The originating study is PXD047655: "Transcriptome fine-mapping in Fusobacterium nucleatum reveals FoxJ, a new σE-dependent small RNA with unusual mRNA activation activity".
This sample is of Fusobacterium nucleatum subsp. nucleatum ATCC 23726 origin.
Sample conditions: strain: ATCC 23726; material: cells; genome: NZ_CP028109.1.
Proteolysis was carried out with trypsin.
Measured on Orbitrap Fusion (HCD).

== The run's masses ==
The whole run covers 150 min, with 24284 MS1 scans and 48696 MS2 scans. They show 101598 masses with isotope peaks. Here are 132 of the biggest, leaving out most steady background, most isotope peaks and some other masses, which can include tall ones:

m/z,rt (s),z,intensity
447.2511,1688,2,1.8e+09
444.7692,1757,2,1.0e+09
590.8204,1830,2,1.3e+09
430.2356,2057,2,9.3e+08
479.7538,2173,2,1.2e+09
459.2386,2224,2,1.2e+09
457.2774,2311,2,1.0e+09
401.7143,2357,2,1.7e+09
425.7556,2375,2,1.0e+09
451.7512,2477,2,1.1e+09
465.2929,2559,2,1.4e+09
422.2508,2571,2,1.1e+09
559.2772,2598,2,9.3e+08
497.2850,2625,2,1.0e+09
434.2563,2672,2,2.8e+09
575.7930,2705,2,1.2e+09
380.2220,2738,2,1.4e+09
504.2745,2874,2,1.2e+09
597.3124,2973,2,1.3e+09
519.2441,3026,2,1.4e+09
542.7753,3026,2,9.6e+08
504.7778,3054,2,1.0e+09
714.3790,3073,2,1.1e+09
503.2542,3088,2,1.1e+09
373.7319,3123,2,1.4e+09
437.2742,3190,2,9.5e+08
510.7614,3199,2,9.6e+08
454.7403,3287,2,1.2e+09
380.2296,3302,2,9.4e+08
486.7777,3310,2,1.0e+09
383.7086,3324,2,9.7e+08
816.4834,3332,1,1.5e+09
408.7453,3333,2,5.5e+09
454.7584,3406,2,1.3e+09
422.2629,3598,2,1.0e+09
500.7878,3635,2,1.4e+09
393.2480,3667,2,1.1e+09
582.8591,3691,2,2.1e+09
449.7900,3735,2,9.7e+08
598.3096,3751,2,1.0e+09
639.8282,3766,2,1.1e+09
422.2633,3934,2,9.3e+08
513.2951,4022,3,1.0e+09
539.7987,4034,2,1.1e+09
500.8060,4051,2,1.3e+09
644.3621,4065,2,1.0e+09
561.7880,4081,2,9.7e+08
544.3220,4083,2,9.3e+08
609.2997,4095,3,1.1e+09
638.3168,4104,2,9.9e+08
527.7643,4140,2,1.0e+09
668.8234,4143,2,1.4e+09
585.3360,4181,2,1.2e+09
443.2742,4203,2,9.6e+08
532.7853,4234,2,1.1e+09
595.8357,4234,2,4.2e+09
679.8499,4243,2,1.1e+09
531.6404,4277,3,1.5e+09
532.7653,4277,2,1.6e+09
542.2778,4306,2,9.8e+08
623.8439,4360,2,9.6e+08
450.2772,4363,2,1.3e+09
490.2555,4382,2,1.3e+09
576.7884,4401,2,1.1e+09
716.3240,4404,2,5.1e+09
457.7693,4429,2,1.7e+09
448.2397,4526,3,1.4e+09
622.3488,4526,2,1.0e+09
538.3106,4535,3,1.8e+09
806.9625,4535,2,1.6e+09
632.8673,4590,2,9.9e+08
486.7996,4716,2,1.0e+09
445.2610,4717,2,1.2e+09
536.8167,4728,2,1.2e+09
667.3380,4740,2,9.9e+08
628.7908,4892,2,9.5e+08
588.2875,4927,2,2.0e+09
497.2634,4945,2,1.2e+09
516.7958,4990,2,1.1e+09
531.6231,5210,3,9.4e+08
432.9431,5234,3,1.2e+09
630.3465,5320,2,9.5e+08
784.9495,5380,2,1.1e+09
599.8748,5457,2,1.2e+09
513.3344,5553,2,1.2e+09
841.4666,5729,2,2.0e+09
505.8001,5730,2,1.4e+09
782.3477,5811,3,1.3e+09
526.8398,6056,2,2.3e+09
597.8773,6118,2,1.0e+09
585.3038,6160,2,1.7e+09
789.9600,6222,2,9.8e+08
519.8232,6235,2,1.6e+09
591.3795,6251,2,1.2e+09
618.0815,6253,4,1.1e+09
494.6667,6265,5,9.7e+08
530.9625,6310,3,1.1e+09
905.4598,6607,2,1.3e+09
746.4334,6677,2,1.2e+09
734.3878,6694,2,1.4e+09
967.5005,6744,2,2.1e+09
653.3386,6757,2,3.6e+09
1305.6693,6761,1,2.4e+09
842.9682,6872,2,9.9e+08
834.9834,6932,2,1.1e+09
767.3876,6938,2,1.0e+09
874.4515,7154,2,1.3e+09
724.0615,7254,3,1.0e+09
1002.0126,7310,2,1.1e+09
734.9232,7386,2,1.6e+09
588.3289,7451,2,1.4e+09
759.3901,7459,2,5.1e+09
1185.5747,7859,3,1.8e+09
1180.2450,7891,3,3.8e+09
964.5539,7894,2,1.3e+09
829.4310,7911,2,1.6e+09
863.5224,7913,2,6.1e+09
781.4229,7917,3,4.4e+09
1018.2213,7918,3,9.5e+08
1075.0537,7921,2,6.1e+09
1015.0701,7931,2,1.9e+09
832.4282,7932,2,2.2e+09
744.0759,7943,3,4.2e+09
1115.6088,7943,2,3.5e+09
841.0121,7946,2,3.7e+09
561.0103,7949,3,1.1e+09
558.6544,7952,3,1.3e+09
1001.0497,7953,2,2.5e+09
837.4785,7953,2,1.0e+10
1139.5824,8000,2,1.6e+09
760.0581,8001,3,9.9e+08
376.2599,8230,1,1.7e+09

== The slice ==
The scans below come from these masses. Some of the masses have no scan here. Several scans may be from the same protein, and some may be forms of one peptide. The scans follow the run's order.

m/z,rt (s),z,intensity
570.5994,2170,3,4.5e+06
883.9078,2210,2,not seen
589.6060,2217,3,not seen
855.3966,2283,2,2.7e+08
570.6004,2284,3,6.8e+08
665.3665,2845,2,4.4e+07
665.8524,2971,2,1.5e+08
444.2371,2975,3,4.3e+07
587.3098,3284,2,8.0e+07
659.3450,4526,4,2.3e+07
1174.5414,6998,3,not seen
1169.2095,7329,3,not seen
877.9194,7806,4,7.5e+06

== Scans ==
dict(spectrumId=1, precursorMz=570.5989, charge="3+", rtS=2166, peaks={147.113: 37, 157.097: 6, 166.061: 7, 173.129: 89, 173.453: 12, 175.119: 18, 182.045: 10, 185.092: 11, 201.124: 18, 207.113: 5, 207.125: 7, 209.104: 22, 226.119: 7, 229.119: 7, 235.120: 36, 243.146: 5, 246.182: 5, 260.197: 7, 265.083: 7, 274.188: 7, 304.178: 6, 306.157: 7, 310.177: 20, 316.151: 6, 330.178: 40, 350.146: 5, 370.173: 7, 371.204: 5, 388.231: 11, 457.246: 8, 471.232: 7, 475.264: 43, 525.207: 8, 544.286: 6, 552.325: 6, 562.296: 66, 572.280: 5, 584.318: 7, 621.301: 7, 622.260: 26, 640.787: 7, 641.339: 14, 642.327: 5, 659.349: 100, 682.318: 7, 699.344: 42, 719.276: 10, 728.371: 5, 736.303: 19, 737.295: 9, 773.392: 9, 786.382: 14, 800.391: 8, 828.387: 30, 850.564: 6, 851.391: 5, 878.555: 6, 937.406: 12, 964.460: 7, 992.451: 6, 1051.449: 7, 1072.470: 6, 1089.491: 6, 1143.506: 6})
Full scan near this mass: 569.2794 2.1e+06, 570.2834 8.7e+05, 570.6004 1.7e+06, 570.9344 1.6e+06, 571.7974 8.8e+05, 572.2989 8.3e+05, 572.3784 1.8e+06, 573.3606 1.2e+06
Hits: {"SLDPHASNDNPSSNVR": 0.99}
Source protein: ABC transporter, substrate-binding protein, family 5 (oppA3, D5RBV3)
What each peak is: 175.119 y1, 274.188 y2, 388.231 y3, 475.264 y4, 562.296 y5, 659.349 y6, 330.178 y6 2+, 773.392 y7, 1089.491 y10, 201.124 b2, 316.151 b3, 621.301 b6, 937.406 b9, 1051.449 b10, 371.204 y3-NH3, 544.286 y5-H2O, 641.339 y6-H2O, 642.327 y6-NH3, 1072.470 y10-NH3, 1143.506 y11-NH3, 640.787 y12-NH3 2+, 173.129 a2, 157.097 int PS-CO, 185.092 int PS, 207.125 int PH-CO, 209.104 int HA, 229.119 int LD, 235.120 int PH, 306.157 int PHA, 350.146 int DPH, 622.260 int PHASND
Further peaks fit a co-eluting peptide: RNEAIDEYK [z=2] - 147.113 y1, 310.177 y2, 471.232 b4, 584.318 b5, 699.344 b6, 828.387 b7

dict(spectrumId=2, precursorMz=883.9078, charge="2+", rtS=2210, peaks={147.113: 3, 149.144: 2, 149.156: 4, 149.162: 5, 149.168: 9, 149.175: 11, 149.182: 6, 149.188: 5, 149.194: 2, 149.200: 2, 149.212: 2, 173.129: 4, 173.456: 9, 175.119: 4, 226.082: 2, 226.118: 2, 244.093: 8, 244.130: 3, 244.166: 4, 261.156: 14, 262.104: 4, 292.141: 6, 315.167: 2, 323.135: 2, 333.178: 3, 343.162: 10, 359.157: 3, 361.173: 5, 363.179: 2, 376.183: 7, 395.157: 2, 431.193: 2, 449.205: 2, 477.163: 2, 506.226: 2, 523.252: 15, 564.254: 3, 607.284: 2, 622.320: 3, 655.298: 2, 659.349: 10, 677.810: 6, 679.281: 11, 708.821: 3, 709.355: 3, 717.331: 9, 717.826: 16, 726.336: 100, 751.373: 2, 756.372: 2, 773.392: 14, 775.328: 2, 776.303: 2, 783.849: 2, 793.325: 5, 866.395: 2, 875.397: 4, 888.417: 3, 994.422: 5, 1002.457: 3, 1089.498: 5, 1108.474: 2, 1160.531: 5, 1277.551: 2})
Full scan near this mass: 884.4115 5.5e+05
Hits: no reliable match

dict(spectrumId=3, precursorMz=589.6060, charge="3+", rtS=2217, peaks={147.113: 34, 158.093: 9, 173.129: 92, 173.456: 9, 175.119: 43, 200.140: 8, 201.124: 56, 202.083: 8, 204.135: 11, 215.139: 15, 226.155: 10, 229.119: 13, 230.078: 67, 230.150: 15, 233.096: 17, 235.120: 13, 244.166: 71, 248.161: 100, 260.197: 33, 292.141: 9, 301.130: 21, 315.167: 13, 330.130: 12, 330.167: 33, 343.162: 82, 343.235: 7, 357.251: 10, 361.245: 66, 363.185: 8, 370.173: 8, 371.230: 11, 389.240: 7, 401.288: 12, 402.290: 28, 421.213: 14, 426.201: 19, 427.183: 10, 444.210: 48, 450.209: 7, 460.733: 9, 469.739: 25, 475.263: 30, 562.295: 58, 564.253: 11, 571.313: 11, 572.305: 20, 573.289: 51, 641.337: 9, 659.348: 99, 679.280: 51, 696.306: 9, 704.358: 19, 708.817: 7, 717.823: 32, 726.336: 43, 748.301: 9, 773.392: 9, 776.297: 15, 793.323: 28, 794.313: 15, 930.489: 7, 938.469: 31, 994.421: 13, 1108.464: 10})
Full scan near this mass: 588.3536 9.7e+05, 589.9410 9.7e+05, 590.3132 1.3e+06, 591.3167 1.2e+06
Hits: {"SLDPH(+57.02)ASNDNPSSNVR": 0.35}
Source protein: ABC transporter, substrate-binding protein, family 5 (oppA3, D5RBV3), if the peptide is right
What each peak is: 175.119 y1, 475.263 y4, 562.295 y5, 659.348 y6, 773.392 y7, 726.336 y13 2+, 201.124 b2, 994.421 b9, 1108.464 b10, 158.093 y1-NH3, 641.337 y6-H2O, 717.823 y13-NH3 2+, 173.129 a2, 450.209 int PH(+57.02)AS, 564.253 int PH(+57.02)ASN, 679.280 int PH(+57.02)ASND

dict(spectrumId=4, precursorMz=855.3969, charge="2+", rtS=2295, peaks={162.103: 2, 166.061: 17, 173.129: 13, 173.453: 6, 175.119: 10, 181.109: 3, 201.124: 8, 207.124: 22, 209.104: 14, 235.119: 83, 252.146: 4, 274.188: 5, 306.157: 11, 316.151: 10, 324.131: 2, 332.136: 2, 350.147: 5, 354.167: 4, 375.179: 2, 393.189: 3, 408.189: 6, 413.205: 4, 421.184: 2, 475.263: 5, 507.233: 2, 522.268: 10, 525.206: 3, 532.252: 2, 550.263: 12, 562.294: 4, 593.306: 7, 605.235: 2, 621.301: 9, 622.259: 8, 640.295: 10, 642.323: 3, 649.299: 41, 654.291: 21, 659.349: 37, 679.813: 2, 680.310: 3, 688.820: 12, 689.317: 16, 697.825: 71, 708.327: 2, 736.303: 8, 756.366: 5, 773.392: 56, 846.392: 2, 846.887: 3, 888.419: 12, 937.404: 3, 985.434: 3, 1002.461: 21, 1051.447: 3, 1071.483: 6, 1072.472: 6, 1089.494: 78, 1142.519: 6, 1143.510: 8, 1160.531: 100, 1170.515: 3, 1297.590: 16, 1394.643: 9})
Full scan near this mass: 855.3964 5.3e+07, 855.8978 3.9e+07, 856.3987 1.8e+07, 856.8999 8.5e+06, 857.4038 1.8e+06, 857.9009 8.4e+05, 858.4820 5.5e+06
The same neutral mass as scan 1, at another charge, but 2 min later. Shared peaks include scan 1's b10, y1, y2, y4, y5, y6, y7 and y10.
Hits: {"SLDPHASNDNPSSNVR": 0.99}
Source protein: ABC transporter, substrate-binding protein, family 5 (oppA3, D5RBV3)
What each peak is: 175.119 y1, 274.188 y2, 475.263 y4, 562.294 y5, 659.349 y6, 773.392 y7, 888.419 y8, 1002.461 y9, 1089.494 y10, 1160.531 y11, 1297.590 y12, 649.299 y12 2+, 1394.643 y13, 697.825 y13 2+, 201.124 b2, 316.151 b3, 413.205 b4, 550.263 b5, 621.301 b6, 708.327 b7, 937.404 b9, 1051.447 b10, 642.323 y6-NH3, 756.366 y7-NH3, 985.434 y9-NH3, 1071.483 y10-H2O, 1072.472 y10-NH3, 1142.519 y11-H2O, 1143.510 y11-NH3, 640.295 y12-H2O 2+, 688.820 y13-H2O 2+, 689.317 y13-NH3 2+, 532.252 b5-H2O, 173.129 a2, 522.268 a5, 593.306 a6, 846.392 precursor-H2O 2+, 846.887 precursor-NH3 2+, 181.109 int HA-CO, 207.124 int PH-CO, 209.104 int HA, 235.119 int PH, 306.157 int PHA, 350.147 int DPH, 393.189 int PHAS, 421.184 int DPHA, 507.233 int PHASN, 622.259 int PHASND

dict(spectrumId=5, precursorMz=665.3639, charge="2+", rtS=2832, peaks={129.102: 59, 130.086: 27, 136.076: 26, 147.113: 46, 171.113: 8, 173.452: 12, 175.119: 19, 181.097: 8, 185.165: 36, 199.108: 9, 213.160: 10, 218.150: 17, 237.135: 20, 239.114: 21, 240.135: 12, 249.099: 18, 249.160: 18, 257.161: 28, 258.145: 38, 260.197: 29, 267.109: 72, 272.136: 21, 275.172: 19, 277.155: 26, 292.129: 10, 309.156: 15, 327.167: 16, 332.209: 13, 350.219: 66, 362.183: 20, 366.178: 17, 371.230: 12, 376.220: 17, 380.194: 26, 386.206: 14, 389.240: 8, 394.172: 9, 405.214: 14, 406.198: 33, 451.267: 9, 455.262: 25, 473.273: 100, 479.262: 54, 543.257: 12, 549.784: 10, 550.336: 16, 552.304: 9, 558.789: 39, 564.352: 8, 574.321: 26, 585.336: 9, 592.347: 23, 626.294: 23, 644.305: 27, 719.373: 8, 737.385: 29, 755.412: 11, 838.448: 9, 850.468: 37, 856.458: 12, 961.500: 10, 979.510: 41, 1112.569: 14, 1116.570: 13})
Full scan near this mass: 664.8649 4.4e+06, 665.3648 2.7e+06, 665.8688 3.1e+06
Hits: {"IVHEIYTPTQK isolated at M+1": 0.90}
Source protein: Citrate lyase subunit beta (citE, D5RB16)
What each peak is: 147.113 y1, 275.172 y2, 376.220 y3, 473.273 y4, 574.321 y5, 737.385 y6, 850.468 y7, 979.510 y8, 1116.570 y9, 558.789 y9 2+, 213.160 b2, 350.219 b3, 479.262 b4, 592.347 b5, 755.412 b6, 856.458 b7, 129.102 y1-H2O, 130.086 y1-NH3, 257.161 y2-H2O, 258.145 y2-NH3, 455.262 y4-H2O, 719.373 y6-H2O, 961.500 y8-H2O, 549.784 y9-H2O 2+, 332.209 b3-H2O, 838.448 b7-H2O, 185.165 a2, 451.267 a4, 564.352 a5, 171.113 int TP-CO, 181.097 int TP-H2O, 199.108 int TP, 237.135 int VH, 239.114 int HE-CO, 249.099 int HE-H2O, 249.160 int IY-CO, 267.109 int HE, 277.155 int IY, 309.156 int PTQ-H2O, 327.167 int PTQ, 362.183 int HEI-H2O, 366.178 int VHE, 380.194 int HEI, 406.198 int EIY, 543.257 int HEIY, 136.076 imm. Y

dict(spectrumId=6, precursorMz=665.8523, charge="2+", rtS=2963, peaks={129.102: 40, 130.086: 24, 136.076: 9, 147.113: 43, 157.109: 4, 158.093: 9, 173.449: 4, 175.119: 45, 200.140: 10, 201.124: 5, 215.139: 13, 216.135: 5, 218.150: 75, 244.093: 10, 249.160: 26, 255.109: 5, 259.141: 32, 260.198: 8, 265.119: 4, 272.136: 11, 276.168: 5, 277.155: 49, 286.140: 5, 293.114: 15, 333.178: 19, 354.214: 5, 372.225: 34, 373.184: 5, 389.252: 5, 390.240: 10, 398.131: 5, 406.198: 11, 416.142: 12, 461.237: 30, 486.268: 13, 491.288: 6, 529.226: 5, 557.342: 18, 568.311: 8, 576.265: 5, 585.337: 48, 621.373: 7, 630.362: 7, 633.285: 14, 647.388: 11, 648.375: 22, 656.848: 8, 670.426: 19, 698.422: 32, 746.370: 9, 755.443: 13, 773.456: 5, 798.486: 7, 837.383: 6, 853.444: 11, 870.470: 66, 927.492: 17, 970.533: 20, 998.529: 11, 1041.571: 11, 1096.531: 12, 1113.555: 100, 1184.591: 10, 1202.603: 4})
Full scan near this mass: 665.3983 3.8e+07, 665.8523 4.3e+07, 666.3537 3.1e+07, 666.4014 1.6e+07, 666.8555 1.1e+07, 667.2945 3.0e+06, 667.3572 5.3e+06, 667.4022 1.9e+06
Hits: {"RDTLVIGN(+0.98)GADAK": 0.99}
Source protein: ABC transporter, substrate-binding protein, family 5 (oppA3, D5RBV3)
What each peak is: 147.113 y1, 218.150 y2, 333.178 y3, 461.237 y5, 576.265 y6, 633.285 y7, 746.370 y8, 272.136 b2, 373.184 b3, 486.268 b4, 585.337 b5, 698.422 b6, 755.443 b7, 870.470 b8, 927.492 b9, 998.529 b10, 1113.555 b11, 1184.591 b12, 129.102 y1-H2O, 130.086 y1-NH3, 200.140 y2-H2O, 201.124 y2-NH3, 255.109 b2-NH3, 568.311 b5-NH3, 853.444 b8-NH3, 1096.531 b11-NH3, 557.342 a5, 670.426 a6, 970.533 a10, 656.848 precursor-H2O 2+, 215.139 int TL, 244.093 int N(+0.98)GA, 286.140 int IGN(+0.98)

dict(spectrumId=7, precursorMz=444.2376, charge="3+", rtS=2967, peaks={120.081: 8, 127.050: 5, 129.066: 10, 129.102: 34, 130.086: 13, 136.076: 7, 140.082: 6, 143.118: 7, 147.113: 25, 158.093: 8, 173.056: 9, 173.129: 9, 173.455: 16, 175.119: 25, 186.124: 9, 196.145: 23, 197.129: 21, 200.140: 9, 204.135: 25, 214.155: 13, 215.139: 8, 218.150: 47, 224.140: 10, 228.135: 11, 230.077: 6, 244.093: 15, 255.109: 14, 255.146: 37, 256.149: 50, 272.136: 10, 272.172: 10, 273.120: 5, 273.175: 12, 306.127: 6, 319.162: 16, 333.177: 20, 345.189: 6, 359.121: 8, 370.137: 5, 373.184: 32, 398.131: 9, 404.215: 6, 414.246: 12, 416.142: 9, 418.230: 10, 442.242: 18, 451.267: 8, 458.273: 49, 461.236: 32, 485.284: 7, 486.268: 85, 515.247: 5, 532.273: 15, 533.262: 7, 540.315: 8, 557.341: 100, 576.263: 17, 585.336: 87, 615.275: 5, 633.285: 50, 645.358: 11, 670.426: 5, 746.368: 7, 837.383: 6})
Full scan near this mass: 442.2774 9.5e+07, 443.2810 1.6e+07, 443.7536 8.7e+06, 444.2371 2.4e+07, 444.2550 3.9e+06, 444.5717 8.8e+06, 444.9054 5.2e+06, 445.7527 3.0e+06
The same neutral mass as scan 6, at another charge and at about the same time. Shared peaks include scan 6's b5, y1, y2, y3, y5, y6, y7 and y8.
Hits: {"RDTLVIGN(+0.98)GADAK": 0.99}
Source protein: ABC transporter, substrate-binding protein, family 5 (oppA3, D5RBV3)
What each peak is: 147.113 y1, 218.150 y2, 333.177 y3, 404.215 y4, 461.236 y5, 576.263 y6, 633.285 y7, 746.368 y8, 272.136 b2, 373.184 b3, 486.268 b4, 585.336 b5, 129.102 y1-H2O, 130.086 y1-NH3, 200.140 y2-H2O, 615.275 y7-H2O, 255.109 b2-NH3, 345.189 a3, 458.273 a4, 557.341 a5, 230.077 int GN(+0.98)G, 244.093 int N(+0.98)GA, 359.121 int N(+0.98)GAD

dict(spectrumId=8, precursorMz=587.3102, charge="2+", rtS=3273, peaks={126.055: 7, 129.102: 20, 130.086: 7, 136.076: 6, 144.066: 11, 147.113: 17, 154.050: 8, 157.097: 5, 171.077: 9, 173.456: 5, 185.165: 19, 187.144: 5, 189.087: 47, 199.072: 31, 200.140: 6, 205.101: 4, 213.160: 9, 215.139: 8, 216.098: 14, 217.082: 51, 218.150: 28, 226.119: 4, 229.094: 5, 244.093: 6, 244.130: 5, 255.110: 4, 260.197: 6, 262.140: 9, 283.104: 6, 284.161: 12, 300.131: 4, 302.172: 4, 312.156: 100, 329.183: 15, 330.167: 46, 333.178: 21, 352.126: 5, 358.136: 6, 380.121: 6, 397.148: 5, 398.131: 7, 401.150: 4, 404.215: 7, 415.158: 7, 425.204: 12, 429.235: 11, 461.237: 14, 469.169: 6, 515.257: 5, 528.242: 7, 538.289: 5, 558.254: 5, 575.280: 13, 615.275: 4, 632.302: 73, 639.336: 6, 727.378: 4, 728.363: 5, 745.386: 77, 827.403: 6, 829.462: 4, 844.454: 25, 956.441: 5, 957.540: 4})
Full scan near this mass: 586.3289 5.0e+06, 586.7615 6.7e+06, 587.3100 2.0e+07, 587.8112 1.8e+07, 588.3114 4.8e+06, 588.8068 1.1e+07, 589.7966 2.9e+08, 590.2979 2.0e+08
Against scan 6, the neutral mass is about 157.08 Da lighter. Shared peaks include scan 6's y1, y2, y3 and y5.
Hits: {"DTLVIGNGADAK": 0.99}
Source protein: ABC transporter, substrate-binding protein, family 5 (oppA3, D5RBV3)
What each peak is: 147.113 y1, 218.150 y2, 333.178 y3, 404.215 y4, 461.237 y5, 575.280 y6, 632.302 y7, 745.386 y8, 844.454 y9, 957.540 y10, 217.082 b2, 330.167 b3, 429.235 b4, 129.102 y1-H2O, 130.086 y1-NH3, 200.140 y2-H2O, 558.254 y6-NH3, 615.275 y7-NH3, 727.378 y8-H2O, 728.363 y8-NH3, 199.072 b2-H2O, 312.156 b3-H2O, 189.087 a2, 302.172 a3, 185.165 int LV-CO, 187.144 int TL-CO, 213.160 int LV, 215.139 int TL, 229.094 int GNG, 244.093 int GAD, 300.131 int GNGA, 358.136 int NGAD
Further peaks fit a co-eluting peptide: SEEGMTLYDK [z=2] - 262.140 y2, 425.204 y3, 538.289 y4, 639.336 y5, 827.403 y7, 956.441 y8

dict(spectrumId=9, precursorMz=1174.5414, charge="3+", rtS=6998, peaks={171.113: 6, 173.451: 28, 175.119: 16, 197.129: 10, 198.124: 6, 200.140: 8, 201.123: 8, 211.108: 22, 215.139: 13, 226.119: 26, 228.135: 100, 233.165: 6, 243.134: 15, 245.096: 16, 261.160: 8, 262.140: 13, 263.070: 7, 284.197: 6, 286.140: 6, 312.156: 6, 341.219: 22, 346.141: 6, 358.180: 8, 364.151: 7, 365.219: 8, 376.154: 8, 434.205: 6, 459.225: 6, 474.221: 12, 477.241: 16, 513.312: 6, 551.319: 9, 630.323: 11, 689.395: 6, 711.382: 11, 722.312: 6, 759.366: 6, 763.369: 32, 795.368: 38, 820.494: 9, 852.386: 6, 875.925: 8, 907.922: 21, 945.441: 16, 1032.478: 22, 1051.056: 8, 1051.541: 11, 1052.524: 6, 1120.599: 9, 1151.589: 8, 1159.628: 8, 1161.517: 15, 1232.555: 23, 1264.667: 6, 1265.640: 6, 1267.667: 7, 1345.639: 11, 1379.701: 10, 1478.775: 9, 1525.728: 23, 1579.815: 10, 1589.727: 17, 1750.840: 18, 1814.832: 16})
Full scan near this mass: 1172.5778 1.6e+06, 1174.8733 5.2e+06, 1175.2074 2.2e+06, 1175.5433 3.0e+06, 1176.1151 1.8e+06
Hits: {"VQIFDTLM(+15.99)DLDDDGIPQPM(+15.99)LAESWERPDDK": 0.90}
Source protein: ABC transporter, substrate-binding protein, family 5 (oppA3, D5RBV3)
What each peak is: 262.140 y2, 474.221 y4, 630.323 y5, 759.366 y6, 945.441 y7, 1032.478 y8, 1161.517 y9, 1232.555 y10, 1345.639 y11, 1589.727 y13, 795.368 y13 2+, 1814.832 y15, 907.922 y15 2+, 228.135 b2, 341.219 b3, 1525.728 y13-CH4SO, 763.369 y13-CH4SO 2+, 1750.840 y15-CH4SO, 875.925 y15-CH4SO 2+, 211.108 b2-NH3, 200.140 a2, 171.113 int GI, 197.129 int TL-H2O, 198.124 int PQ-CO, 215.139 int TL, 226.119 int PQ, 233.165 int IF-CO, 245.096 int PM(+15.99), 261.160 int IF, 263.070 int M(+15.99)D, 286.140 int DGI, 346.141 int FDT-H2O, 358.180 int PM(+15.99)L, 364.151 int FDT, 376.154 int LM(+15.99)D

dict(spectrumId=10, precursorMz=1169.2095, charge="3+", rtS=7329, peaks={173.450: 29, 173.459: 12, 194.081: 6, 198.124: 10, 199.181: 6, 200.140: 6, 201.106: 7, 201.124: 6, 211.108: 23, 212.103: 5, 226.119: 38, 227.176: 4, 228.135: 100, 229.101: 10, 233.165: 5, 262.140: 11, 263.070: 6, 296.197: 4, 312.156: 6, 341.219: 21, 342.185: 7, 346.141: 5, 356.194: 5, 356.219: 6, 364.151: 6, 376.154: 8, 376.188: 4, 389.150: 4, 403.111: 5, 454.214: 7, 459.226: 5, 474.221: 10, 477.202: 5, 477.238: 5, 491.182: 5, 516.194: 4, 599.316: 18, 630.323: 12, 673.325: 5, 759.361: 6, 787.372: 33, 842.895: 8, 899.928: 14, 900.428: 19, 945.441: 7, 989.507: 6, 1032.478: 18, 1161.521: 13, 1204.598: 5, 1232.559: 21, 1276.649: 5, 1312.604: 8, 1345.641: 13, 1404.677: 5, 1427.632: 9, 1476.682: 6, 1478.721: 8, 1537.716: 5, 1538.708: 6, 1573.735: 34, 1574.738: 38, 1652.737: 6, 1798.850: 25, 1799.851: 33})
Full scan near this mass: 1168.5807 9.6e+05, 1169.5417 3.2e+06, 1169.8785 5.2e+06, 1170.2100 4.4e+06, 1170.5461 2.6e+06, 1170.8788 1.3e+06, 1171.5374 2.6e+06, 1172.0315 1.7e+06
Against scan 9, the neutral mass is about 16.00 Da lighter. The peaks in common include scan 9's y4, y5, y6, y7, y8, y9, y10 and y11. Moved by the same mass, divided by the ion's charge: scan 9's y13 to 1573.735, y13 2+ to 787.372, y15 to 1798.850, y15 2+ to 899.928.
Hits: {"VQIFDTLM(+15.99)DLDDDGIPQPMLAESWERPDDK": 0.90}
Source protein: ABC transporter, substrate-binding protein, family 5 (oppA3, D5RBV3)
What each peak is: 262.140 y2, 474.221 y4, 630.323 y5, 759.361 y6, 945.441 y7, 1032.478 y8, 1161.521 y9, 1232.559 y10, 1345.641 y11, 673.325 y11 2+, 1476.682 y12, 1573.735 y13, 787.372 y13 2+, 1798.850 y15, 899.928 y15 2+, 228.135 b2, 341.219 b3, 229.101 y4-NH3 2+, 842.895 y14-NH3 2+, 211.108 b2-NH3, 200.140 a2, 198.124 int PQ-CO, 226.119 int PQ, 263.070 int M(+15.99)D, 342.185 int PML, 346.141 int FDT-H2O, 364.151 int FDT, 376.154 int LM(+15.99)D, 376.188 int IFD, 403.111 int DDDG, 454.214 int PQPM, 477.202 int DTLM(+15.99), 477.238 int IFDT, 491.182 int M(+15.99)DLD, 900.428 y15 2+ M+1, 1574.738 y13 M+1, 1799.851 y15 M+1

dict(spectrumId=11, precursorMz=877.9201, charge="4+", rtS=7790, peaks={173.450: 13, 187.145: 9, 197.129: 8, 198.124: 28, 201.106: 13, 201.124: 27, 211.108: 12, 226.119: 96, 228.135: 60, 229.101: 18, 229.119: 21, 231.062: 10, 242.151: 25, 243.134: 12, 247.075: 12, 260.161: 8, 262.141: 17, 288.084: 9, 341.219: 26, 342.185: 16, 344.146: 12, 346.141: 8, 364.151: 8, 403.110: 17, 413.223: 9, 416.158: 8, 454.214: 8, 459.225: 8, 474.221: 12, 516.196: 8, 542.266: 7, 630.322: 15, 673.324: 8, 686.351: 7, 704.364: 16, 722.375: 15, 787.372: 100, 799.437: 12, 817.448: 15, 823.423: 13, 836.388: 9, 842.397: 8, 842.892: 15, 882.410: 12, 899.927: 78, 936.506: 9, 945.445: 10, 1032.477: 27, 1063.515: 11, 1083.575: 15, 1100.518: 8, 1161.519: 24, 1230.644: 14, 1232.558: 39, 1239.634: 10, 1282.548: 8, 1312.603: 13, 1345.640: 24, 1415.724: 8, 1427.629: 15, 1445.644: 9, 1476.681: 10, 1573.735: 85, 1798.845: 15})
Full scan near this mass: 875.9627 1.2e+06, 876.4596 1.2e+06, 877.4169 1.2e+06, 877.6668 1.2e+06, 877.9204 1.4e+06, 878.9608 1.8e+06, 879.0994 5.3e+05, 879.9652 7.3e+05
Hits: {"VQIFDTLM(+15.99)DLDDDGIPQPMLAESWERPDDK isolated at M+3": 0.90}
Source protein: ABC transporter, substrate-binding protein, family 5 (oppA3, D5RBV3)
What each peak is: 262.141 y2, 474.221 y4, 630.322 y5, 945.445 y7, 1032.477 y8, 1161.519 y9, 1232.558 y10, 1345.640 y11, 673.324 y11 2+, 1476.681 y12, 1573.735 y13, 787.372 y13 2+, 1798.845 y15, 899.927 y15 2+, 228.135 b2, 341.219 b3, 704.364 b6, 817.448 b7, 229.101 y4-NH3 2+, 842.397 y14-H2O 2+, 842.892 y14-NH3 2+, 211.108 b2-NH3, 686.351 b6-H2O, 799.437 b7-H2O, 198.124 int PQ-CO, 201.124 int DL-CO, 226.119 int PQ, 229.119 int DL, 231.062 int DD, 242.151 int QI, 288.084 int DDG, 342.185 int PML, 344.146 int DLD, 346.141 int FDT-H2O, 364.151 int FDT, 403.110 int DDDG, 413.223 int PMLA, 454.214 int PQPM, 542.266 int PMLAE

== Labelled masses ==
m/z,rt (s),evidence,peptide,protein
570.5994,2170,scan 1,SLDPHASNDNPSSNVR,oppA3
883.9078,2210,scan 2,no label,-
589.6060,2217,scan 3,SLDPH(+57.02)ASNDNPSSNVR (only a guess),"oppA3, if the peptide is right"
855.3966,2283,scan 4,SLDPHASNDNPSSNVR,oppA3
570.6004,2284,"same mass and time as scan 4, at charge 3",SLDPHASNDNPSSNVR,oppA3
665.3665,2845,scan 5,IVHEIYTPTQK isolated at M+1,citE
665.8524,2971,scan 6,RDTLVIGN(+0.98)GADAK,oppA3
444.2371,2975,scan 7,RDTLVIGN(+0.98)GADAK,oppA3
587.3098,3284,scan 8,DTLVIGNGADAK,oppA3
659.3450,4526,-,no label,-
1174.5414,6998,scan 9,VQIFDTLM(+15.99)DLDDDGIPQPM(+15.99)LAESWERPDDK,oppA3
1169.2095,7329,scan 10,VQIFDTLM(+15.99)DLDDDGIPQPMLAESWERPDDK,oppA3
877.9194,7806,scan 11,VQIFDTLM(+15.99)DLDDDGIPQPMLAESWERPDDK isolated at M+3,oppA3

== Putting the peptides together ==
- Scans 1, 4, 6, 7, 8, 9, 10 and 11: 4 peptides of ABC transporter, substrate-binding protein, family 5 (oppA3, D5RBV3). These scans cover residues 37-95 of its 511 residues. Scan 3 may belong here too.